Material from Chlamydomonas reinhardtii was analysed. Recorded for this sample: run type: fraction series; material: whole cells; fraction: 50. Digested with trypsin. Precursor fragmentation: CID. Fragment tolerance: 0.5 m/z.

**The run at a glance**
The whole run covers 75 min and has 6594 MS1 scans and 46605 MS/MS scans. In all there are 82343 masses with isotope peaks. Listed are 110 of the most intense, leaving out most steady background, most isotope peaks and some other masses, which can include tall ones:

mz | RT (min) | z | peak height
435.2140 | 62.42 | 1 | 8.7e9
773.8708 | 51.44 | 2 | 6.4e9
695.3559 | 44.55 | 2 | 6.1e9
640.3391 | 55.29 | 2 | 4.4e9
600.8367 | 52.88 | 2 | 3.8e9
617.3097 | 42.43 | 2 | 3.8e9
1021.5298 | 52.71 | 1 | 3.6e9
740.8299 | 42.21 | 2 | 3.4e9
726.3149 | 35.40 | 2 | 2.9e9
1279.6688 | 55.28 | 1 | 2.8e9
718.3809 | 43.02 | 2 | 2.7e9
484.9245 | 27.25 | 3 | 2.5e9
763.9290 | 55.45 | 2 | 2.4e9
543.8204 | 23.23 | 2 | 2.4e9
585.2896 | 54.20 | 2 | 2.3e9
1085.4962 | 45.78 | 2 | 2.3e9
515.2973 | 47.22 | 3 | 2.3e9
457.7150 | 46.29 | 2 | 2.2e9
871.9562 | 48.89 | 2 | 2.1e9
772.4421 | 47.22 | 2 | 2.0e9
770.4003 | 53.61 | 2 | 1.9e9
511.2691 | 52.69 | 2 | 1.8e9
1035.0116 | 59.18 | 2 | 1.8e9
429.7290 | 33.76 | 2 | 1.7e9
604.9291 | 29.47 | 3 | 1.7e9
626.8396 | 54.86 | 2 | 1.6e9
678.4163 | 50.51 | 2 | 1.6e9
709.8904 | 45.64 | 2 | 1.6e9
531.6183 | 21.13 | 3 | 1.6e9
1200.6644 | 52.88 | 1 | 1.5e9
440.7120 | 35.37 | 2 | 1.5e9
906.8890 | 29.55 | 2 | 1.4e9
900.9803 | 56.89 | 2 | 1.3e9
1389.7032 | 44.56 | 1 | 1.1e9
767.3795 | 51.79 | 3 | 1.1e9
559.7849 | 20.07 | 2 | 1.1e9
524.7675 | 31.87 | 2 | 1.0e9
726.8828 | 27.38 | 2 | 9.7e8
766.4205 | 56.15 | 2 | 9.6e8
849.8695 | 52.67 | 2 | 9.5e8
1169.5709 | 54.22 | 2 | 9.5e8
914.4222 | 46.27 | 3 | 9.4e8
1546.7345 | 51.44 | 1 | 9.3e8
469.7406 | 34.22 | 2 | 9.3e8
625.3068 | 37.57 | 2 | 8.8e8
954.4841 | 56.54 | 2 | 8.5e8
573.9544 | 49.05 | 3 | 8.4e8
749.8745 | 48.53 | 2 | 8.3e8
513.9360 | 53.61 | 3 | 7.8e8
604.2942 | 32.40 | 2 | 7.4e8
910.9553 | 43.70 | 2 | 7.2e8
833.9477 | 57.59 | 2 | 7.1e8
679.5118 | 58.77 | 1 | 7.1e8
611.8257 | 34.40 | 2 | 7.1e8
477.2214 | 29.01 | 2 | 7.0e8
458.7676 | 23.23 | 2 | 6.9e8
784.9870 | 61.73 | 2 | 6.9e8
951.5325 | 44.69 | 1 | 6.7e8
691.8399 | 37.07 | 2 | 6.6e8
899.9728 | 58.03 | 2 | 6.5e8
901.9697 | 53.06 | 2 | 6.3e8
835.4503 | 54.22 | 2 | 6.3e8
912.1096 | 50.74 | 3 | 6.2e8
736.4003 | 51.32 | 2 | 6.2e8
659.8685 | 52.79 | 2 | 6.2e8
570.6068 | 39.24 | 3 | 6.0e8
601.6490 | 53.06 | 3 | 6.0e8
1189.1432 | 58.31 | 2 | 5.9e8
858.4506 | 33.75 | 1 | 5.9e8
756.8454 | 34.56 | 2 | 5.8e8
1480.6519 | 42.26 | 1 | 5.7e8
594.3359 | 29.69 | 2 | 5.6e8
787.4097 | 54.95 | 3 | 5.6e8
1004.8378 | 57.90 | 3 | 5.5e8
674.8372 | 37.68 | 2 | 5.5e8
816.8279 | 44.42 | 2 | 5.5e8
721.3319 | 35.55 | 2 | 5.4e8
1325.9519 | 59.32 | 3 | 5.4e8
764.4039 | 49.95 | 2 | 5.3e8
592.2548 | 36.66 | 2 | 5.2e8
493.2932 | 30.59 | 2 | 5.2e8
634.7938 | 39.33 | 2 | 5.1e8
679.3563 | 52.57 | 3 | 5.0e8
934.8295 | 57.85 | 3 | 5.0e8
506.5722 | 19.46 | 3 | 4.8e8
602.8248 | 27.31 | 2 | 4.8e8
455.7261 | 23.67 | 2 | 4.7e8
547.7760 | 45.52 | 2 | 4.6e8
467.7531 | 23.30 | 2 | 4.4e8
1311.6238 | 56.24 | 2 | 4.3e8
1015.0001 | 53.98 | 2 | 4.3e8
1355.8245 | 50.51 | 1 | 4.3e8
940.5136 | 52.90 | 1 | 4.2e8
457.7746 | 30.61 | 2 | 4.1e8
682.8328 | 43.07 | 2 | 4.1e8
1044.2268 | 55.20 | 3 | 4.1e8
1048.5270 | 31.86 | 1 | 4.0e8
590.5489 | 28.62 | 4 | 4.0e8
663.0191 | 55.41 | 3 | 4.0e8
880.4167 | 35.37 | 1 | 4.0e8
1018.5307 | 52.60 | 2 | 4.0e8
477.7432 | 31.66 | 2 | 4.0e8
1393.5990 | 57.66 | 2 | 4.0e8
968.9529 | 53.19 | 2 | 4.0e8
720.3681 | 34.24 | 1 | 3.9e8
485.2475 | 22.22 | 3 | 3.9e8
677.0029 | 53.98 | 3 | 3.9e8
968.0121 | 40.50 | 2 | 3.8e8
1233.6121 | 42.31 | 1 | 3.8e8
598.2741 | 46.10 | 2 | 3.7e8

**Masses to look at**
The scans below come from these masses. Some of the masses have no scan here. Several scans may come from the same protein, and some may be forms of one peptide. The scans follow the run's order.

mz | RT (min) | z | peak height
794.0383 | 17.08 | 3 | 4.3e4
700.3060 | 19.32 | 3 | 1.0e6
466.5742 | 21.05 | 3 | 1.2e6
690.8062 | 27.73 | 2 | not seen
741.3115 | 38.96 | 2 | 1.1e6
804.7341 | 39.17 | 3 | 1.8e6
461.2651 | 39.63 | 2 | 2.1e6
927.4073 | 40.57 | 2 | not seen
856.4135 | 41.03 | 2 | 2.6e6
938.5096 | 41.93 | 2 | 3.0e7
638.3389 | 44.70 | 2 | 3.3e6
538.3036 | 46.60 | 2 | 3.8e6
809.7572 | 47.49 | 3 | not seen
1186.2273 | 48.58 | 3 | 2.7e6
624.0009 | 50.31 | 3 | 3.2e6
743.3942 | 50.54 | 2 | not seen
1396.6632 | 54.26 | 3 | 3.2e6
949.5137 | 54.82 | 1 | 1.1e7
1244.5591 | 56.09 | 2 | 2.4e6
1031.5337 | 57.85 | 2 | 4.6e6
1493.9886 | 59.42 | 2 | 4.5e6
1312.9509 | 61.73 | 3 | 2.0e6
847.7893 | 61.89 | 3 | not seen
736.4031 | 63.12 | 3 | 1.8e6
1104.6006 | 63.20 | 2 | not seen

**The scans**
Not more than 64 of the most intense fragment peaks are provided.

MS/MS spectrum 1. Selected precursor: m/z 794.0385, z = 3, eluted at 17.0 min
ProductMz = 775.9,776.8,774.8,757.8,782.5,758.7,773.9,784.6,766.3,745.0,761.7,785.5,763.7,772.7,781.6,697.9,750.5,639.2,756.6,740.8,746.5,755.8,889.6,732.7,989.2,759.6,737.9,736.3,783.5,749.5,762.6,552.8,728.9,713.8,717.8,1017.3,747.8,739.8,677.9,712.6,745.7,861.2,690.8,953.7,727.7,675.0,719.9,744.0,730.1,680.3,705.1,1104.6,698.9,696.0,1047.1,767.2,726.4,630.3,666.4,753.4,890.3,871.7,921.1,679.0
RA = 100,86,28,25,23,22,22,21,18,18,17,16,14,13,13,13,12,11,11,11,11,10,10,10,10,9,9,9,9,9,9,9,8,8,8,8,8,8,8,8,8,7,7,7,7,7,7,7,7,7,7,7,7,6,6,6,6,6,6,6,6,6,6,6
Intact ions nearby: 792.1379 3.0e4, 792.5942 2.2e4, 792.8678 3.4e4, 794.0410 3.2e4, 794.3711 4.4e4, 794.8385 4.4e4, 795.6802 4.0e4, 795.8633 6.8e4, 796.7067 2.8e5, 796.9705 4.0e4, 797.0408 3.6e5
Assigned peaks:
b20++: 746.5
b23++: 861.2
b26++: 953.7
b27++: 989.2
b17++ or y16++: 639.2
y10-H2O or y30+++: 756.6
y11 or b24++: 889.6
ID: LAAAAHAGAGAGGAGATSGADGGGGAADGGR [90%]
Source protein: UDENN domain-containing protein (CHLRE_06g289450v5, A0A2K3DQ66)

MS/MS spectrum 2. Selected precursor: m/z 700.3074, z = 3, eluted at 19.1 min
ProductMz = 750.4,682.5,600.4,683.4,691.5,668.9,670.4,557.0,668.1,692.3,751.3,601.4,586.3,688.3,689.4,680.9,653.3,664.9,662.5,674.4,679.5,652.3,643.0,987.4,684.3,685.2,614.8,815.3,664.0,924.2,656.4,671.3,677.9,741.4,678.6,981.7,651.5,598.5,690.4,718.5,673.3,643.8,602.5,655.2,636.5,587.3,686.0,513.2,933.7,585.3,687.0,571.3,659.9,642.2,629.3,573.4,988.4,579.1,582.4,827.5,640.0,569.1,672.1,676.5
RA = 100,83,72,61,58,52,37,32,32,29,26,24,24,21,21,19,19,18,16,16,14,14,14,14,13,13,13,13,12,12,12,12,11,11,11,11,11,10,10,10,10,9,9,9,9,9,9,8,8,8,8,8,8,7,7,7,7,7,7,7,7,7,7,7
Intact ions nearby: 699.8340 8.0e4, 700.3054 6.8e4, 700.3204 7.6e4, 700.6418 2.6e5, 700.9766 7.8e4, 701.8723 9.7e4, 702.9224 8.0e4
Assigned peaks:
y6: 600.4
y10++: 513.2
y11++: 557.0
y13++: 643.0
y19++: 981.7
b5: 585.3
b7: 815.3
b9: 987.4
b14++: 750.4
b16++: 827.5
b18++: 933.7
y6-H2O: 582.4
y6 isotope: 601.4
b9 isotope: 988.4
ID: HDC(cam)TADDGDSRGPDPGLVSK [99%]
Source protein: Raptor N-terminal CASPase-like domain-containing protein (CHLRE_08g371957v5, A0A2K3DHD1)

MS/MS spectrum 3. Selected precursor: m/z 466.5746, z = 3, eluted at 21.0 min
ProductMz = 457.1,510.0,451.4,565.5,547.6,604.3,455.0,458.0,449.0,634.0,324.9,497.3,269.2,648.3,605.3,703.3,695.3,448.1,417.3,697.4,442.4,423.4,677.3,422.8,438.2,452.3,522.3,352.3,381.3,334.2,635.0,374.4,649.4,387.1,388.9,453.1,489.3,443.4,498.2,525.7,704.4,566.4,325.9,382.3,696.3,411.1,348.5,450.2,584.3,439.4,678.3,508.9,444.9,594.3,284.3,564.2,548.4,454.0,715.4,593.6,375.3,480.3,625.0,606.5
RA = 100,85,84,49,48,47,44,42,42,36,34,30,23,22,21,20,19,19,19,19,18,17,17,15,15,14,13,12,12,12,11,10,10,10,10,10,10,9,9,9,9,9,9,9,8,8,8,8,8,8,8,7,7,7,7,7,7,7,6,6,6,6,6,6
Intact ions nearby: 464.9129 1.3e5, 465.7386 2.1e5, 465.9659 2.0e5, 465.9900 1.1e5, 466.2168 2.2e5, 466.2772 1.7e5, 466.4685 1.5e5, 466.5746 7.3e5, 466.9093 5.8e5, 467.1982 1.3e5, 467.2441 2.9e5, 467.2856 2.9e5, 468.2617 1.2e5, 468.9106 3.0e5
Assigned peaks:
y3: 374.4
y4: 489.3
y5: 604.3
y6: 703.3
y6++: 352.3
y8++: 451.4
y9++: 508.9
y10++: 565.5
y11++: 634.0
b4: 497.3
b5: 594.3
b6: 695.3
b6++: 348.5
b8++: 455.0
y11-H2O++: 625.0
b6-H2O: 677.3
b2 or y7+++: 269.2
b4 isotope: 498.2
y5 isotope: 605.3
b6-H2O isotope: 678.3
b6 isotope: 696.3
y6 isotope: 704.4
ID: MHLDPTVDDVKK [99%]
Source protein: Raptor N-terminal CASPase-like domain-containing protein (CHLRE_08g371957v5, A0A2K3DHD1)

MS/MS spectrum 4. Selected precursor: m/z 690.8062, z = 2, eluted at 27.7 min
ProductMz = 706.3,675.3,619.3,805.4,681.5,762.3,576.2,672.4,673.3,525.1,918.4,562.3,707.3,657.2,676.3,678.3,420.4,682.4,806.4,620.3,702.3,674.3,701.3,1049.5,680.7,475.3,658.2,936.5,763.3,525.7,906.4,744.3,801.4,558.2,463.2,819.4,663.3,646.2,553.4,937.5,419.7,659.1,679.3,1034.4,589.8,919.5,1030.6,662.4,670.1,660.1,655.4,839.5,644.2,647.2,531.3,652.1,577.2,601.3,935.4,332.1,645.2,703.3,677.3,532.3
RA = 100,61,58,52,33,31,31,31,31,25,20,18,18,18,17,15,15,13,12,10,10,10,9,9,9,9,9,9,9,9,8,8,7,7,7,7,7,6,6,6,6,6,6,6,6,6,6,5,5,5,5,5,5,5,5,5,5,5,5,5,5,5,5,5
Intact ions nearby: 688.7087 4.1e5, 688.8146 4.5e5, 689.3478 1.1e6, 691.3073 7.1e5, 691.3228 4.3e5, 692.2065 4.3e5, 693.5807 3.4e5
Assigned peaks:
y4: 475.3
y5: 562.3
y6: 619.3
y7: 706.3
y8: 805.4
y9: 918.4
y10: 1049.5
y10++: 525.7
y11++: 589.8
b3: 332.1
b4: 463.2
b5: 576.2
b6: 675.3
b7: 762.3
b8: 819.4
b9: 906.4
b10: 1034.4
y6-H2O: 601.3
b5-H2O: 558.2
b6-H2O: 657.2
b7-H2O: 744.3
b8-H2O: 801.4
parent-H2O++: 681.5
b5 isotope: 577.2
y6 isotope: 620.3
b6-H2O isotope: 658.2
b6 isotope: 676.3
y7 isotope: 707.3
b7 isotope: 763.3
y8 isotope: 806.4
y9 isotope: 919.5
ID: DSEMLVSGSQDGR [99%]
Source protein: WD40 repeat-containing protein SMU1 (CHLRE_01g020400v5, A8HPU4)

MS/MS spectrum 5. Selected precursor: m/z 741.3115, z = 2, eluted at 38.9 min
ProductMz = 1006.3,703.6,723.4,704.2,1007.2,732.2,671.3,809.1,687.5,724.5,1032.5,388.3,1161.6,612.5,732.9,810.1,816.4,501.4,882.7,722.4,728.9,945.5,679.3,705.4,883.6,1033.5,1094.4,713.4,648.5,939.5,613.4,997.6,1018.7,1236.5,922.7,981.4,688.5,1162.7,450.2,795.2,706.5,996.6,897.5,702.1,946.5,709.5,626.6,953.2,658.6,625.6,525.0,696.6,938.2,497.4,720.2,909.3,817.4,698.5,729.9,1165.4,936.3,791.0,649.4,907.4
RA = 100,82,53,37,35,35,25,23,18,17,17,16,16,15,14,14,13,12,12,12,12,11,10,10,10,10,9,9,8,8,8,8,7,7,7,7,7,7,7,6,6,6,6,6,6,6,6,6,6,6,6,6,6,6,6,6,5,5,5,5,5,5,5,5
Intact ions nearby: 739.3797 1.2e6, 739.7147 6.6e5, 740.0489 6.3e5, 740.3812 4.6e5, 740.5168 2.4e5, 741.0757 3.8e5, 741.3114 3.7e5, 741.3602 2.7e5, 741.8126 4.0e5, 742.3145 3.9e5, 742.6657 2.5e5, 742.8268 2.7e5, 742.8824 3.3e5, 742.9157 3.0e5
Assigned peaks:
y4: 388.3
y5: 501.4
y6: 687.5
y7: 816.4
y8: 945.5
y9: 1032.5
y10: 1161.6
b3: 450.2
b6: 795.2
b7: 981.4
b8: 1094.4
b9: 1165.4
b10: 1236.5
parent-H2O++: 732.2
y6 isotope: 688.5
y7 isotope: 817.4
y8 isotope: 946.5
y9 isotope: 1033.5
y10 isotope: 1162.7
ID: C(cam)C(cam)ESEEWIAAAR [99%]
Source protein: UVR domain-containing protein (CHLRE_02g113700v5, A0A2K3E3A4)

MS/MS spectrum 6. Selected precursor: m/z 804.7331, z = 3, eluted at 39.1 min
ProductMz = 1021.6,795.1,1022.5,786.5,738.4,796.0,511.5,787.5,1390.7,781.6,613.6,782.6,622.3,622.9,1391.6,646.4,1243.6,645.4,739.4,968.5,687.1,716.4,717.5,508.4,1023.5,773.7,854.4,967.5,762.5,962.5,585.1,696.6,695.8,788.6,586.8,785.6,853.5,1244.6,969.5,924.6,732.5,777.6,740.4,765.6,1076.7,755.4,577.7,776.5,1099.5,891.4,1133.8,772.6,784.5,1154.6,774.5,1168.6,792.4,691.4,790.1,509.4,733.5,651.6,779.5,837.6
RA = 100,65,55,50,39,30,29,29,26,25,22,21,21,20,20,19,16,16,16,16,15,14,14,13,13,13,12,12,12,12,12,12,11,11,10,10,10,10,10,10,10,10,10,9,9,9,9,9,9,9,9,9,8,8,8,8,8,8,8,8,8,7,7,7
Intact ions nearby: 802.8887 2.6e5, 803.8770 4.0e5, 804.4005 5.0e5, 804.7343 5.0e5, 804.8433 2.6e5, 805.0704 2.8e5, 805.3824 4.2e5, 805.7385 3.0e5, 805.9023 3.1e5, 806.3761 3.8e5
Assigned peaks:
y6: 738.4
y8: 924.6
y9: 1021.6
y9++: 511.5
y10: 1168.6
y21+++: 785.6
b11++: 586.8
b12: 1243.6
b12++: 622.3
b13: 1390.7
b13++: 695.8
b20++: 1076.7
y4-H2O: 508.4
y14-H2O++: 790.1
y6 isotope: 739.4
y9 isotope: 1022.5
b12 isotope: 1244.6
b13 isotope: 1391.6
ID: GTVQSARDEVEAFPSVPDHEIK at M+1 [90%]
Source protein: WD40 repeat-containing protein SMU1 (CHLRE_01g020400v5, A8HPU4)

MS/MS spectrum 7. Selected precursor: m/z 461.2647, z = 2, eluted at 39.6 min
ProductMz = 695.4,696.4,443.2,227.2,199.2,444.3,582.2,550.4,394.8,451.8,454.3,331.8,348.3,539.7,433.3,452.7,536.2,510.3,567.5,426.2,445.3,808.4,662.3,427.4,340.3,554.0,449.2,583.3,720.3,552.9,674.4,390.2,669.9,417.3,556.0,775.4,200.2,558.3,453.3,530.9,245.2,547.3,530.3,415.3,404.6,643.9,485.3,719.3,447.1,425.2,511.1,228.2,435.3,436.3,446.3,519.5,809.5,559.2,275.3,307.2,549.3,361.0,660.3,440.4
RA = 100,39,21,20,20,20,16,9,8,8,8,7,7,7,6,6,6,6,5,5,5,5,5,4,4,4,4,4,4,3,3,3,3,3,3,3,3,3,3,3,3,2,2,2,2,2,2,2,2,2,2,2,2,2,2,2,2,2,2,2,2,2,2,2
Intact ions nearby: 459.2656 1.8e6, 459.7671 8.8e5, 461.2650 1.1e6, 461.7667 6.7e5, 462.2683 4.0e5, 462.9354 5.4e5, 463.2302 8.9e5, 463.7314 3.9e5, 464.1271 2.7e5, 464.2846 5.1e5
Assigned peaks:
y2: 307.2
y3: 454.3
y4: 582.2
y5: 695.4
y6: 808.4
b2: 227.2
b3: 340.3
b6: 775.4
a2: 199.2
y4 isotope: 583.3
y5 isotope: 696.4
y6 isotope: 809.5
ID: IILQFC(cam)K [99%]
Source protein: WD40 repeat-containing protein SMU1 (CHLRE_01g020400v5, A8HPU4)

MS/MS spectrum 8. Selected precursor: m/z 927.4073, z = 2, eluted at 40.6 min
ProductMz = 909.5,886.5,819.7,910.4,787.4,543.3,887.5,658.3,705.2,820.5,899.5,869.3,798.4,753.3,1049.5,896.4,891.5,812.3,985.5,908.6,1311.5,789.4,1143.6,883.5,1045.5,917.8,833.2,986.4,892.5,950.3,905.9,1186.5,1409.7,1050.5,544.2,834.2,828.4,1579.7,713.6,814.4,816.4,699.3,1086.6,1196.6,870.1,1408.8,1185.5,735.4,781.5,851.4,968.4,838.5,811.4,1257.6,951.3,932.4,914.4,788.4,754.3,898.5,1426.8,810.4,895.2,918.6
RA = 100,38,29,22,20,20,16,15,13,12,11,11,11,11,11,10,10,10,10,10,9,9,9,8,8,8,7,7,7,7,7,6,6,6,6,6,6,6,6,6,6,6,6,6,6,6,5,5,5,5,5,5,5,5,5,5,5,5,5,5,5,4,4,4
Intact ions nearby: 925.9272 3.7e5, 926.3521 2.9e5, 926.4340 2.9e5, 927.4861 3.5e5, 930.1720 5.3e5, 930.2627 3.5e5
Assigned peaks:
y5: 543.3
y6: 658.3
y7: 787.4
y8: 886.5
y9: 985.5
y10: 1086.6
y11: 1143.6
y12: 1257.6
y14++: 789.4
b7: 869.3
b10: 1196.6
b11: 1311.5
b7-H2O: 851.4
b8-H2O: 950.3
b9-H2O: 1049.5
y5 isotope: 544.2
y7 isotope: 788.4
y8 isotope: 887.5
y9 isotope: 986.4
ID: EFC(cam)C(cam)NGTVVEDPELGK [99%]
Source protein: Uncharacterized protein (CHLRE_06g298100v5, A8IP53)

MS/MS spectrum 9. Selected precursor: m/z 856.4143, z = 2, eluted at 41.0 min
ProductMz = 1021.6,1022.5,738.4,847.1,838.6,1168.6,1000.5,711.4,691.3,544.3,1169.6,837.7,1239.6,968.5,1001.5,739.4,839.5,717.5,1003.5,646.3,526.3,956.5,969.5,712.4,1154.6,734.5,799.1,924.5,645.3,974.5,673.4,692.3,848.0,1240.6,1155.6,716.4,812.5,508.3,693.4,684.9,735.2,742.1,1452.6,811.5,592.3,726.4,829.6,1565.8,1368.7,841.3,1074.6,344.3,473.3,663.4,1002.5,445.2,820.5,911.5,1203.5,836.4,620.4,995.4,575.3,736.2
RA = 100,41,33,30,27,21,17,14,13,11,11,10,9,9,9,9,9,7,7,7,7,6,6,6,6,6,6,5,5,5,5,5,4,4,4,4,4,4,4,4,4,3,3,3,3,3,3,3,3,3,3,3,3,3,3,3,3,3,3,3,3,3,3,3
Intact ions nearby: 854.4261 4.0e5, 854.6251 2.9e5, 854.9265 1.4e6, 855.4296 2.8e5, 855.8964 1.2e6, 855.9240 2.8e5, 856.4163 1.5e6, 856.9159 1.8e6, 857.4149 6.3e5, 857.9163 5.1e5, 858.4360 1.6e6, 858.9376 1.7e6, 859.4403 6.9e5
Assigned peaks:
y6: 738.4
y7: 837.7
y8: 924.5
y9: 1021.6
y10: 1168.6
y11: 1239.6
y11++: 620.4
y12: 1368.7
y12++: 684.9
y13++: 734.5
b3: 344.3
b4: 473.3
b5: 544.3
b6: 691.3
b9: 974.5
b13: 1452.6
b14: 1565.8
y4-H2O: 508.3
y7-NH3: 820.5
y9-H2O: 1003.5
b6-H2O: 673.4
b9-H2O: 956.5
a4: 445.2
a6: 663.4
b6 isotope: 692.3
y6 isotope: 739.4
y9 isotope: 1022.5
y10 isotope: 1169.6
y11 isotope: 1240.6
ID: DEVEAFPSVPDHEIK [99%]
Source protein: WD40 repeat-containing protein SMU1 (CHLRE_01g020400v5, A8HPU4)

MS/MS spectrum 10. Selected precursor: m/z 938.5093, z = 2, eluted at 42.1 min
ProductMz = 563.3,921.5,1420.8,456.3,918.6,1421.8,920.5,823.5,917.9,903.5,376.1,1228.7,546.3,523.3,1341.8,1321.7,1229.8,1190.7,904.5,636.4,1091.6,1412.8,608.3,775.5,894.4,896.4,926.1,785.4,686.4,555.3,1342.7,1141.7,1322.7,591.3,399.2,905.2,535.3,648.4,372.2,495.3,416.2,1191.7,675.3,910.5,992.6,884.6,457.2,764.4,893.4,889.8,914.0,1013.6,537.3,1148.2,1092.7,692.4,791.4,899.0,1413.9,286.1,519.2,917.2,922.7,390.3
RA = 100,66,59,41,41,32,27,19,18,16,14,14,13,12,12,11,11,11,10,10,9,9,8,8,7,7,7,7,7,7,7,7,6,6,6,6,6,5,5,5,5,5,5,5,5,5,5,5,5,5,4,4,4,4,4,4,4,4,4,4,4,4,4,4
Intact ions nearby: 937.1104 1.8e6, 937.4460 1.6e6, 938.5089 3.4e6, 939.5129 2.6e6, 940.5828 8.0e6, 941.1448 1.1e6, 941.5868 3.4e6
Assigned peaks:
y4: 456.3
y5: 555.3
y6: 686.4
y7: 785.4
y8: 884.6
y9: 1013.6
y10: 1141.7
y11: 1228.7
y12: 1341.8
y13: 1412.8
y14++: 775.5
b6: 535.3
b7: 648.4
b10: 992.6
b11: 1091.6
b11++: 546.3
b12: 1190.7
b13: 1321.7
b14: 1420.8
y5-H2O: 537.3
y4 isotope: 457.2
b11 isotope: 1092.7
b12 isotope: 1191.7
y11 isotope: 1229.8
b13 isotope: 1322.7
y12 isotope: 1342.7
y13 isotope: 1413.9
b14 isotope: 1421.8
ID: AAIAHALSQEVVMVPPSR [99%]
Source protein: WD40 repeat-containing protein SMU1 (CHLRE_01g020400v5, A8HPU4)

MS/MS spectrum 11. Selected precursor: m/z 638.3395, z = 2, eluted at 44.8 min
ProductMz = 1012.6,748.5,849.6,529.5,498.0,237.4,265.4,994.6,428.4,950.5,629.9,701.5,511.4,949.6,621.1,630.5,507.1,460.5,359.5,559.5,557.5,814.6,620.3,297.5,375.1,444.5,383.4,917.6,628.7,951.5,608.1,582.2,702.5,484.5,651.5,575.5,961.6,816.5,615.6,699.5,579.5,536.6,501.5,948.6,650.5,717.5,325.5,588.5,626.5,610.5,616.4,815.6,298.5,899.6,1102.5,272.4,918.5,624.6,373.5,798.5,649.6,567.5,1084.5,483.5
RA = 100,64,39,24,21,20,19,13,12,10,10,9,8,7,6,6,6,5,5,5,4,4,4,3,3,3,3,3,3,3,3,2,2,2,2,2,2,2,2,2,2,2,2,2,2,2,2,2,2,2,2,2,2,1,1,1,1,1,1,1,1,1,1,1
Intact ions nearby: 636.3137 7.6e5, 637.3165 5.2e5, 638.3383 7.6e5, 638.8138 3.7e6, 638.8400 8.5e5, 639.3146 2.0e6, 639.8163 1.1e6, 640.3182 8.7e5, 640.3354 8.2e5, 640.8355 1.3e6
Assigned peaks:
y3: 359.5
y4: 460.5
y5: 559.5
y6: 630.5
y7: 701.5
y8: 814.6
y9: 961.6
b6: 575.5
b8: 717.5
b9: 816.5
b10: 917.6
b5-H2O: 444.5
b6-H2O: 557.5
y7 isotope: 702.5
y8 isotope: 815.6
b10 isotope: 918.5
ID: EGGAFLAAVTSPR [90%]
Source protein: WD40 repeat-containing protein SMU1 (CHLRE_01g020400v5, A8HPU4)

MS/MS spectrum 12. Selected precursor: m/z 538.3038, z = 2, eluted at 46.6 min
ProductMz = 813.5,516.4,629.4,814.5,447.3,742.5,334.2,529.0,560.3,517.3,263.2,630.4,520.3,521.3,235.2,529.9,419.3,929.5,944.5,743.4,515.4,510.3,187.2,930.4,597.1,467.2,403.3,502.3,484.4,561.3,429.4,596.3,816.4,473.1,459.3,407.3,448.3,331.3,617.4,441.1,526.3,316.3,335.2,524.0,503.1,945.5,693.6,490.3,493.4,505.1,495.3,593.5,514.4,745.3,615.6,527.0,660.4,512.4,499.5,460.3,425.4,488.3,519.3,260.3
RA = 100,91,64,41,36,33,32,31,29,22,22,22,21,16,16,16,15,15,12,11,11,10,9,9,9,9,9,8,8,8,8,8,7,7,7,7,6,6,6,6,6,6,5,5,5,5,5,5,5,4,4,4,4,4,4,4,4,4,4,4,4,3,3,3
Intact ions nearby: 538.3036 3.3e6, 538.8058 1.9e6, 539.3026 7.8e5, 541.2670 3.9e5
Assigned peaks:
y2: 260.3
y3: 331.3
y4: 459.3
y5: 516.4
y6: 629.4
y7: 742.5
y8: 813.5
y8++: 407.3
y9: 944.5
b2: 263.2
b3: 334.2
b4: 447.3
b5: 560.3
b6: 617.4
b7: 745.3
b8: 816.4
b9: 929.5
b4-H2O: 429.4
a2: 235.2
parent-H2O++: 529.0
b4 isotope: 448.3
y5 isotope: 517.3
b5 isotope: 561.3
y6 isotope: 630.4
y7 isotope: 743.4
y8 isotope: 814.5
b9 isotope: 930.4
y9 isotope: 945.5
ID: MMALIGQALK [99%]
Source protein: WD40 repeat-containing protein SMU1 (CHLRE_01g020400v5, A8HPU4)

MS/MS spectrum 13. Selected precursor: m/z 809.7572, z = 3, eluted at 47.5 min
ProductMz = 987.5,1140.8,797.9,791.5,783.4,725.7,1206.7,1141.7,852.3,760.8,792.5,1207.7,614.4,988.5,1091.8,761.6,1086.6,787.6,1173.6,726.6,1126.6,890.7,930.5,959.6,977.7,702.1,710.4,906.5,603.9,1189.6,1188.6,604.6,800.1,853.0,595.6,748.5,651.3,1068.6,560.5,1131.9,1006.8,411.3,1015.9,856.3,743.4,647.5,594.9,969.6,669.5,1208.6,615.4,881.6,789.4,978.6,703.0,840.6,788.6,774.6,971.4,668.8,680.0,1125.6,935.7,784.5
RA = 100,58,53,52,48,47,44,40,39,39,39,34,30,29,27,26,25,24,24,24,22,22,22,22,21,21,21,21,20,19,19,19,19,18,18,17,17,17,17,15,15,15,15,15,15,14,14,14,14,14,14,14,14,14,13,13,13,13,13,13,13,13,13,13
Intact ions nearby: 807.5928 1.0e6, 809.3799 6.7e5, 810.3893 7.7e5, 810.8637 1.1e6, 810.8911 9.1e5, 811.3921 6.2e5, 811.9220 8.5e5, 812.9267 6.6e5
Assigned peaks:
y5: 560.5
y6: 647.5
y7: 748.5
y9: 906.5
y13++: 651.3
b12: 1126.6
b14++: 668.8
b15++: 725.7
b16++: 760.8
b24++: 1140.8
b19++ or y18-H2O++: 890.7
y10 or b21++: 977.7
ID: GGVC(cam)ALAGHTMAPLLATGTSSQVVK at M+1 [80%]
Source protein: Raptor N-terminal CASPase-like domain-containing protein (CHLRE_08g371957v5, A0A2K3DHD1), if the peptide is right

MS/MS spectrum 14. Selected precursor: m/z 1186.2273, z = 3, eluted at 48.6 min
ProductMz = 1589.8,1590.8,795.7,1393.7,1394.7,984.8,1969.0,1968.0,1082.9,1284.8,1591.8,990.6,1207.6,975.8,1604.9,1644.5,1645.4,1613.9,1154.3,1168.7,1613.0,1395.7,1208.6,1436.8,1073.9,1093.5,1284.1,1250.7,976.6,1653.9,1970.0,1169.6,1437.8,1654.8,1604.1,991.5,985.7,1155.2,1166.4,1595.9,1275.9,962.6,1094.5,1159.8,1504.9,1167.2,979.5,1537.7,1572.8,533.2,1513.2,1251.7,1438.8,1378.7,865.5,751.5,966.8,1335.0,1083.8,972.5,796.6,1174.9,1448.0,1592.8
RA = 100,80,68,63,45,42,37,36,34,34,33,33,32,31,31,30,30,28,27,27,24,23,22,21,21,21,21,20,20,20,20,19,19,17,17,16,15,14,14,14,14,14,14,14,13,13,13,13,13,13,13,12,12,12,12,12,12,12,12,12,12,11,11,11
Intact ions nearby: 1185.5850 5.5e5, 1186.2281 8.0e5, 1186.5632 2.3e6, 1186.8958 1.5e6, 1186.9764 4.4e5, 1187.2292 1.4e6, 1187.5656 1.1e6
Assigned peaks:
y5: 533.2
y7: 751.5
y8: 865.5
y9: 979.5
y10: 1093.5
y11: 1207.6
y12: 1393.7
y14: 1589.8
y14++: 795.7
y21++: 1154.3
y23++: 1284.1
y24++: 1335.0
y29++: 1595.9
y30++: 1644.5
b9: 990.6
b11: 1250.7
b12: 1436.8
b13: 1537.7
b18: 1968.0
b18++: 984.8
b20++: 1082.9
b27++: 1513.2
b29++: 1613.0
y14-NH3: 1572.8
b9-H2O: 972.5
a9: 962.6
b9 isotope: 991.5
y10 isotope: 1094.5
y11 isotope: 1208.6
b11 isotope: 1251.7
y12 isotope: 1394.7
b12 isotope: 1437.8
y14 isotope: 1590.8
b18 isotope: 1969.0
ID: IRPSSAYNTPYWTTNSGAPVWNNNNSMTVGTR [99%]
Source protein: Catalase (CHLRE_09g417150v5, A8J537)

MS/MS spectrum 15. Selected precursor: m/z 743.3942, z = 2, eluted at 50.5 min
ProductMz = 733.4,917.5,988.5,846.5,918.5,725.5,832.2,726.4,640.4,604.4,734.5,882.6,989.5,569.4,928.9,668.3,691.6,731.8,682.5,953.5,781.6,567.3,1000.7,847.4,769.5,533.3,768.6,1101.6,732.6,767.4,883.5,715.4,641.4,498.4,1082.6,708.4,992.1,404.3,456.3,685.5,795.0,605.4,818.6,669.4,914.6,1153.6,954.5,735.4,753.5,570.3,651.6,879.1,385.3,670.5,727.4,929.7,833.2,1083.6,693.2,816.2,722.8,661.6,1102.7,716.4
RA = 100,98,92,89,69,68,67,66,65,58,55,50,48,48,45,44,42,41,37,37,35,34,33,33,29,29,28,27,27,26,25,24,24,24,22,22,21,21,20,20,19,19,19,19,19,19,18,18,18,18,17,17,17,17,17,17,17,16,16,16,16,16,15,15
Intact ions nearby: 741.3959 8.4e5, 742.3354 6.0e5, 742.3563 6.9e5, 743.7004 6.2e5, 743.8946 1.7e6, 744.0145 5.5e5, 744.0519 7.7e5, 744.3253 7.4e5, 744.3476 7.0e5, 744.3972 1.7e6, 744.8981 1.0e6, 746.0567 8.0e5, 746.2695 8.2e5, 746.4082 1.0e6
Assigned peaks:
y4: 404.3
y5: 533.3
y6: 604.4
y7: 733.4
y8: 846.5
y9: 917.5
y10: 988.5
y11: 1101.6
y13++: 651.6
b4: 385.3
b5: 498.4
b6: 569.4
b7: 640.4
b8: 753.5
b9: 882.6
b10: 953.5
b11: 1082.6
b12: 1153.6
y7-H2O: 715.4
b6 isotope: 570.3
y6 isotope: 605.4
b7 isotope: 641.4
y8 isotope: 847.4
b9 isotope: 883.5
y9 isotope: 918.5
b10 isotope: 954.5
y10 isotope: 989.5
y11 isotope: 1102.7
ID: LAAELAALEAEADAK [99%]
Source protein: Axonemal inner arm dynein I1/f subunit (FAP120, A8I2N3)

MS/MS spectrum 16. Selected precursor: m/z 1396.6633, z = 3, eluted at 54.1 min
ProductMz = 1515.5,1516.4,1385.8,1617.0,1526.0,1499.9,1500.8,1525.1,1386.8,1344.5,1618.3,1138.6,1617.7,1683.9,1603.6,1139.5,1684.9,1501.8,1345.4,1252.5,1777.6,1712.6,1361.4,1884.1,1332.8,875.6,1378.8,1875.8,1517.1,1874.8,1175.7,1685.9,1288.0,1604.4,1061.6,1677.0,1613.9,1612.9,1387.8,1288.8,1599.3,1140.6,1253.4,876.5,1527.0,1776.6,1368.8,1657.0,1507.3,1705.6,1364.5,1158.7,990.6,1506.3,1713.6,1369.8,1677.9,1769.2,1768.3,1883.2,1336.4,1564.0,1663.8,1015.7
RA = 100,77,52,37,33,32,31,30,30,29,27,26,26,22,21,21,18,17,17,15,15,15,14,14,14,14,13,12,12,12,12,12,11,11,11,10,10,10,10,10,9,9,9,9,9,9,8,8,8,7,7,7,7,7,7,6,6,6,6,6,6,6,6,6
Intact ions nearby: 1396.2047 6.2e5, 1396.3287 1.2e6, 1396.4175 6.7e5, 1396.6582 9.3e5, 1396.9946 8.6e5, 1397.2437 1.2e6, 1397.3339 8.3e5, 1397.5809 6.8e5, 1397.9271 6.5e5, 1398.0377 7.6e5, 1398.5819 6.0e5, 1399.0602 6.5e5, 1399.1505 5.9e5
Assigned peaks:
y7: 875.6
y8: 990.6
y9: 1061.6
y10: 1175.7
y12: 1385.8
y13: 1499.9
y14: 1612.9
y15: 1683.9
y27++: 1364.5
y30++: 1525.1
y31++: 1603.6
y32++: 1677.0
y33++: 1712.6
y34++: 1776.6
b9: 1138.6
b11: 1332.8
b18: 1874.8
b24++: 1252.5
b26++: 1344.5
b30++: 1564.0
b31++: 1599.3
b32++: 1657.0
b34++: 1777.6
y10-NH3: 1158.7
y12-NH3: 1368.8
b34-H2O++: 1768.3
y7 isotope: 876.5
b9 isotope: 1139.5
y12-NH3 isotope: 1369.8
y12 isotope: 1386.8
y13 isotope: 1500.8
y14 isotope: 1613.9
y15 isotope: 1684.9
b18 isotope: 1875.8
ID: SC(cam)EC(cam)VQAFRPPQAGGGGDAAIN(deam)C(cam)VALNPLNADQLLVC(cam)SR at M+1 [75%]; else SC(cam)EC(cam)VQAFRPPQ(deam)AGGGGDAAINC(cam)VALNPLNADQLLVC(cam)SR at M+1 [10%]
Source protein: WD40 repeat-containing protein SMU1 (CHLRE_01g020400v5, A8HPU4)

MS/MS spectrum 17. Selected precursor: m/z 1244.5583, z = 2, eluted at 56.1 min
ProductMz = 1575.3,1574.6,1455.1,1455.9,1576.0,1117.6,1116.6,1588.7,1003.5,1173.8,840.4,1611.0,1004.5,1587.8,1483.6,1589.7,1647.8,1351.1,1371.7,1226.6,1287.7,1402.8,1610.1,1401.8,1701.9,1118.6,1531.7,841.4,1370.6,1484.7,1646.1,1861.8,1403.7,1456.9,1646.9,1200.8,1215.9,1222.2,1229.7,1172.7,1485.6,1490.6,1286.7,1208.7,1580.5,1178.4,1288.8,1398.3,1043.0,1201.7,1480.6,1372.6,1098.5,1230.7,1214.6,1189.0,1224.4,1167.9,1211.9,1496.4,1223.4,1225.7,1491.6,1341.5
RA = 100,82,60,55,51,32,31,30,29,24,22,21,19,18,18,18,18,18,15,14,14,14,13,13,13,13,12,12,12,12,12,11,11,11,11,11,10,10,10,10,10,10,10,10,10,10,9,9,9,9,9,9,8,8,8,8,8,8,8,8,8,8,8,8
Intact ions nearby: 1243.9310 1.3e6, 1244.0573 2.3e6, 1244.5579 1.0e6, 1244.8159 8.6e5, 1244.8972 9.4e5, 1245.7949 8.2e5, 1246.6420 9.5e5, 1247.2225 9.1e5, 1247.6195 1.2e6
Assigned peaks:
y8: 840.4
y9: 1003.5
y10: 1116.6
y11: 1229.7
y12: 1286.7
y13: 1401.8
y15: 1587.8
b12: 1370.6
y10-H2O: 1098.5
y8 isotope: 841.4
y9 isotope: 1004.5
y11 isotope: 1230.7
y13 isotope: 1402.8
ID: GEYIYC(cam)LGEDGILYC(cam)FGANSGK at M+2 [50%]; else GEYIYC(cam)LGEDGILYC(cam)FGAN(deam)SGK at M+1 [35%]
The extra dalton could be deamidation or an isotope peak.
Source protein: WD40 repeat-containing protein SMU1 (CHLRE_01g020400v5, A8HPU4)

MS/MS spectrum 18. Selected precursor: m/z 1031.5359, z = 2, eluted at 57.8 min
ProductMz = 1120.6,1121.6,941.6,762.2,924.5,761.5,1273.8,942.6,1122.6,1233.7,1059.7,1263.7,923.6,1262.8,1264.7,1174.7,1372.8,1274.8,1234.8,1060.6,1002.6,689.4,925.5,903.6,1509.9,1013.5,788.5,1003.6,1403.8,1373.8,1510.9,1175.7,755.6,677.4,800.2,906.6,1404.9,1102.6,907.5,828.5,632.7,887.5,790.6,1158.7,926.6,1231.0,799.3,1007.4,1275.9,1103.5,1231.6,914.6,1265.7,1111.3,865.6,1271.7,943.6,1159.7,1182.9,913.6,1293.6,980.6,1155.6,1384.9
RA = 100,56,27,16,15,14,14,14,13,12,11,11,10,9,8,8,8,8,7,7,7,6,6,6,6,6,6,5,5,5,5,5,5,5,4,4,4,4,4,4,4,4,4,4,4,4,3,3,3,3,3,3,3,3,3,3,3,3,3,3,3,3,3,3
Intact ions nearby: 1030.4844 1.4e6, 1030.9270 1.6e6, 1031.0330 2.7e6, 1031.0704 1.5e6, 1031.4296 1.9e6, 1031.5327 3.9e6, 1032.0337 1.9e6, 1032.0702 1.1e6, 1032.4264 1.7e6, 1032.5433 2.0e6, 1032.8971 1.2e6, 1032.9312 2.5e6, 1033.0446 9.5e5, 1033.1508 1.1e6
Assigned peaks:
y10: 1120.6
y11: 1233.7
y13: 1403.8
b7: 828.5
b8: 941.6
y10-H2O: 1102.6
b8-H2O: 923.6
b8-NH3: 924.5
b11-H2O: 1174.7
a8: 913.6
b8-NH3 isotope: 925.5
b8 isotope: 942.6
y10-H2O isotope: 1103.5
y10 isotope: 1121.6
y11 isotope: 1234.8
y13 isotope: 1404.9
ID: WQQSQGLLPPGTAFDLFR at M+1 [75%]
Source protein: WD40 repeat-containing protein SMU1 (CHLRE_01g020400v5, A8HPU4), if the peptide is right

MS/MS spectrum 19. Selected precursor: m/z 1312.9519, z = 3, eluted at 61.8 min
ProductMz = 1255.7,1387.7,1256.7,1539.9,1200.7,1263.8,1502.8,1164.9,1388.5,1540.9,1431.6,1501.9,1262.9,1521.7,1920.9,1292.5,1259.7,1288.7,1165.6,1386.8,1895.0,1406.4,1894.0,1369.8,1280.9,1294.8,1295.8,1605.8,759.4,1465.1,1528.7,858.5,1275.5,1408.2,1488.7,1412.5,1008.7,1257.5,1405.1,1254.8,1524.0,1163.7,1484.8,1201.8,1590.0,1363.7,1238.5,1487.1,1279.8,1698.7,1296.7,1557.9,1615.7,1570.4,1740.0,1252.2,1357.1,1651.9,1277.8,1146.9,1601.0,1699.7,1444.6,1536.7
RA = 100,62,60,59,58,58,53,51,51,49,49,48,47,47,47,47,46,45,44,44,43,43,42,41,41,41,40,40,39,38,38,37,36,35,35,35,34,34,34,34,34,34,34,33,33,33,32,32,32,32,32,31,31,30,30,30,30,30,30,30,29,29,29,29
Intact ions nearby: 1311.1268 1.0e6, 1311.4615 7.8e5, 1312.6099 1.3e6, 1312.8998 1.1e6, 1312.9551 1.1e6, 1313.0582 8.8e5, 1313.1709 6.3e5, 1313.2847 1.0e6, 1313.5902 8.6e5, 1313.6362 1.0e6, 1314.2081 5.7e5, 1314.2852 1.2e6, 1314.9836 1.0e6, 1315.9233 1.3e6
Assigned peaks:
y7: 759.4
y8: 858.5
y11: 1200.7
y13: 1386.8
y14: 1501.9
y15: 1601.0
y19++: 1008.7
y25++: 1387.7
y26++: 1444.6
y28++: 1536.7
b17: 1920.9
b23++: 1275.5
b28++: 1539.9
y11 isotope: 1201.8
y14 isotope: 1502.8
ID: ENGLTDSFNAIQNEC(cam)QVSLNTVDSVDNLVADINNGR at M+1 [75%]; else EN(deam)GLTDSFNAIQNEC(cam)QVSLNTVDSVDNLVADINNGR [10%]
The extra dalton could be deamidation or an isotope peak.
Source protein: WD40 repeat-containing protein SMU1 (CHLRE_01g020400v5, A8HPU4)

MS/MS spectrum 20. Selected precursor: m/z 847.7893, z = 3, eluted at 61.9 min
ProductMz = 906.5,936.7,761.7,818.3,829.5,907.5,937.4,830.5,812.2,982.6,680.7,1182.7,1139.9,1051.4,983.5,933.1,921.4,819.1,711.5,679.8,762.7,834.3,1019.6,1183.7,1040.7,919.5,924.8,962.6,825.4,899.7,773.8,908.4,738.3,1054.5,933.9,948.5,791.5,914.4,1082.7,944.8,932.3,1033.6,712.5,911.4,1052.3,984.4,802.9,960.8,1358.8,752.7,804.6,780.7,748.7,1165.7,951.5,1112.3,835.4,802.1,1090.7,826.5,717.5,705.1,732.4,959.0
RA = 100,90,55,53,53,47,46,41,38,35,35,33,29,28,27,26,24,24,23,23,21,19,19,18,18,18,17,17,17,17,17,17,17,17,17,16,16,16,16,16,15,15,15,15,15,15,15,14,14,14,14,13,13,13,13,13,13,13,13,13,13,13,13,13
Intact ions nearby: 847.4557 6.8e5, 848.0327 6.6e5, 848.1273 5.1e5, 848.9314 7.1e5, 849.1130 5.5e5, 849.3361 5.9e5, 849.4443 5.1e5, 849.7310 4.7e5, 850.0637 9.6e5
Assigned peaks:
y8: 906.5
y9: 1019.6
y12: 1358.8
y12++: 679.8
b11: 1182.7
b13++: 705.1
b14++: 761.7
b15++: 818.3
b17++: 932.3
y8 isotope: 907.5
b11 isotope: 1183.7
ID: VINIPNSMTVLPELLPMSLEMAK at M+1 [55%]
Source protein: NAD-dependent epimerase/dehydratase (EZY22, A2PZD2), if the peptide is right

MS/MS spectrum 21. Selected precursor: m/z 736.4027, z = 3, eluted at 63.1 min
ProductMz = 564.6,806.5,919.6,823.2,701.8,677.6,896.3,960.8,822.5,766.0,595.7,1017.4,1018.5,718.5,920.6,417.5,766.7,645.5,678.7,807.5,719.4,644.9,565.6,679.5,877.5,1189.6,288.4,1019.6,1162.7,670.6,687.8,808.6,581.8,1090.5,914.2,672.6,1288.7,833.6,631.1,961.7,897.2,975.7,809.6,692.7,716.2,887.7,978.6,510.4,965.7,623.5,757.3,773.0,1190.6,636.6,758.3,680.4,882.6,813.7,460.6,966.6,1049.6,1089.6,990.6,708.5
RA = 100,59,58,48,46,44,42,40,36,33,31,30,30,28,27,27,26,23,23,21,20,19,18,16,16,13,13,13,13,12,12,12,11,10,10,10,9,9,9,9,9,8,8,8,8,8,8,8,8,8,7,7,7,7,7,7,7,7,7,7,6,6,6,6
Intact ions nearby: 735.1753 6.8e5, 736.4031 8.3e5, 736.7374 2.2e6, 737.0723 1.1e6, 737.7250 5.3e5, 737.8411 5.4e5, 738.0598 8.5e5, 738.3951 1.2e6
Assigned peaks:
y2: 288.4
y4: 564.6
y5: 677.6
y6: 806.5
y7: 919.6
y7++: 460.6
y10++: 623.5
b6: 670.6
b7: 833.6
b9: 1090.5
b10: 1189.6
b10++: 595.7
b11: 1288.7
b11++: 644.9
b12++: 701.8
b13++: 766.0
b14++: 822.5
b15++: 896.3
b16++: 960.8
b17++: 1017.4
b12-H2O++: 692.7
b14-H2O++: 813.7
y3 or b7++: 417.5
y4 isotope: 565.6
y5 isotope: 678.7
y6 isotope: 807.5
y7 isotope: 920.6
b10 isotope: 1190.6
ID: AKLEDLYEQVVLELFELR [99%]
Source protein: WD40 repeat-containing protein SMU1 (CHLRE_01g020400v5, A8HPU4)

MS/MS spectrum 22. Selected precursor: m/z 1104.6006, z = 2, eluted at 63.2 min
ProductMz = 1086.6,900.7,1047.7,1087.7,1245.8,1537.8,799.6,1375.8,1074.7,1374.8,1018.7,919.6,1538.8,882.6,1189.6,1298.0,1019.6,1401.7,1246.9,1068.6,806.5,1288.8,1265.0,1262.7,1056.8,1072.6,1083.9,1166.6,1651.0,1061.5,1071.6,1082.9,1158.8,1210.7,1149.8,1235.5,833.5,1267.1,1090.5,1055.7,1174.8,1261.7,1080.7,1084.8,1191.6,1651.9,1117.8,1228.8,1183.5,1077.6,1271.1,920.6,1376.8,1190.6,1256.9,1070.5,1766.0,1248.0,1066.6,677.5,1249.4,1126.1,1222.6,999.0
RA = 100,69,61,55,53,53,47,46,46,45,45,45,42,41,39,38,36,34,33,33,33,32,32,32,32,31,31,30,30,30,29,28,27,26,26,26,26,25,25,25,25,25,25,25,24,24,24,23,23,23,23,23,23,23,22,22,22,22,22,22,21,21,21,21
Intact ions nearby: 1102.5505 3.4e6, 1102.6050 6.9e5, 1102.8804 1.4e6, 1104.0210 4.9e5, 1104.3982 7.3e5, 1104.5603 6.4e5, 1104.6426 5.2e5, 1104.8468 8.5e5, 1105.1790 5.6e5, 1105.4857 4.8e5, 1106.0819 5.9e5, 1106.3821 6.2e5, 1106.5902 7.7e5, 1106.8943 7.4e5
Assigned peaks:
y5: 677.5
y6: 806.5
y7: 919.6
y8: 1018.7
y9: 1117.8
y10: 1245.8
y11: 1374.8
y12: 1537.8
y13: 1651.0
y14: 1766.0
y17++: 1068.6
b7: 833.5
b9: 1090.5
b10: 1189.6
b11: 1288.8
b12: 1401.7
y10-NH3: 1228.8
b9-H2O: 1072.6
y7 isotope: 920.6
y8 isotope: 1019.6
b10 isotope: 1190.6
y10 isotope: 1246.9
y11 isotope: 1375.8
y12 isotope: 1538.8
y13 isotope: 1651.9
ID: AKLEDLYEQVVLELFELR at M+1 [99%]
Source protein: WD40 repeat-containing protein SMU1 (CHLRE_01g020400v5, A8HPU4)

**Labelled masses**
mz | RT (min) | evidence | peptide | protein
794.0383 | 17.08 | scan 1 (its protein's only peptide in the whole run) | LAAAAHAGAGAGGAGATSGADGGGGAADGGR | UDENN domain-containing protein (A0A2K3DQ66) (rests on one peptide)
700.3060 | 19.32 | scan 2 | HDC(cam)TADDGDSRGPDPGLVSK | Raptor N-terminal CASPase-like domain-containing protein (A0A2K3DHD1)
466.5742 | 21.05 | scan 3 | MHLDPTVDDVKK | Raptor N-terminal CASPase-like domain-containing protein (A0A2K3DHD1)
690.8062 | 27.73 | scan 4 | DSEMLVSGSQDGR | WD40 repeat-containing protein SMU1 (A8HPU4)
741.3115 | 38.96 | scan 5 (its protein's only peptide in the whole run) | C(cam)C(cam)ESEEWIAAAR | UVR domain-containing protein (A0A2K3E3A4) (rests on one peptide)
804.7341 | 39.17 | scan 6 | GTVQSARDEVEAFPSVPDHEIK at M+1 | WD40 repeat-containing protein SMU1 (A8HPU4)
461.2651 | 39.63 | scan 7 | IILQFC(cam)K | WD40 repeat-containing protein SMU1 (A8HPU4)
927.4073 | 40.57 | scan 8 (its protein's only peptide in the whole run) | EFC(cam)C(cam)NGTVVEDPELGK | Uncharacterized protein (A8IP53) (rests on one peptide)
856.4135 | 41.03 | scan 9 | DEVEAFPSVPDHEIK | WD40 repeat-containing protein SMU1 (A8HPU4)
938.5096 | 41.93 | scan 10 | AAIAHALSQEVVMVPPSR | WD40 repeat-containing protein SMU1 (A8HPU4)
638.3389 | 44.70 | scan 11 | EGGAFLAAVTSPR | WD40 repeat-containing protein SMU1 (A8HPU4)
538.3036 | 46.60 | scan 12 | MMALIGQALK | WD40 repeat-containing protein SMU1 (A8HPU4)
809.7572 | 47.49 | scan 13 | GGVC(cam)ALAGHTMAPLLATGTSSQVVK at M+1 (uncertain) | Raptor N-terminal CASPase-like domain-containing protein (A0A2K3DHD1), if the peptide is right
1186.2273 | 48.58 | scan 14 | IRPSSAYNTPYWTTNSGAPVWNNNNSMTVGTR | Catalase (A8J537)
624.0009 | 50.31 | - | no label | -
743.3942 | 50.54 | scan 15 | LAAELAALEAEADAK | FAP120
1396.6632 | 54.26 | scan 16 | SC(cam)EC(cam)VQAFRPPQAGGGGDAAIN(deam)C(cam)VALNPLNADQLLVC(cam)SR at M+1 (uncertain) | WD40 repeat-containing protein SMU1 (A8HPU4)
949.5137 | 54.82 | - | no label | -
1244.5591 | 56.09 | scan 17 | GEYIYC(cam)LGEDGILYC(cam)FGANSGK at M+2 (uncertain) | WD40 repeat-containing protein SMU1 (A8HPU4)
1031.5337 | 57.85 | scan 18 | WQQSQGLLPPGTAFDLFR at M+1 (uncertain) | WD40 repeat-containing protein SMU1 (A8HPU4), if the peptide is right
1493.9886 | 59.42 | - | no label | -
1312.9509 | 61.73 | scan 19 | ENGLTDSFNAIQNEC(cam)QVSLNTVDSVDNLVADINNGR at M+1 (uncertain) | WD40 repeat-containing protein SMU1 (A8HPU4)
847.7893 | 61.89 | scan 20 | VINIPNSMTVLPELLPMSLEMAK at M+1 (uncertain) | EZY22, if the peptide is right
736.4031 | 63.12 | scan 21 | AKLEDLYEQVVLELFELR | WD40 repeat-containing protein SMU1 (A8HPU4)
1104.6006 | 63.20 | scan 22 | AKLEDLYEQVVLELFELR at M+1 | WD40 repeat-containing protein SMU1 (A8HPU4)

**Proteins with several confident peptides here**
- Scans 2 and 3: 2 peptides of Raptor N-terminal CASPase-like domain-containing protein (CHLRE_08g371957v5, A0A2K3DHD1). These scans cover residues 57-76 and 149-160 of its 1297 residues. Scan 13 may belong here too.
- Scans 4, 6, 7, 9, 10, 11, 12, 16, 17, 19, 21 and 22: 11 peptides of WD40 repeat-containing protein SMU1 (CHLRE_01g020400v5, A8HPU4). These scans cover residues 13-55, 71-88, 143-170, 189-210, 275-287, 380-418 and 441-475 of its 513 residues. Scan 18 may belong here too.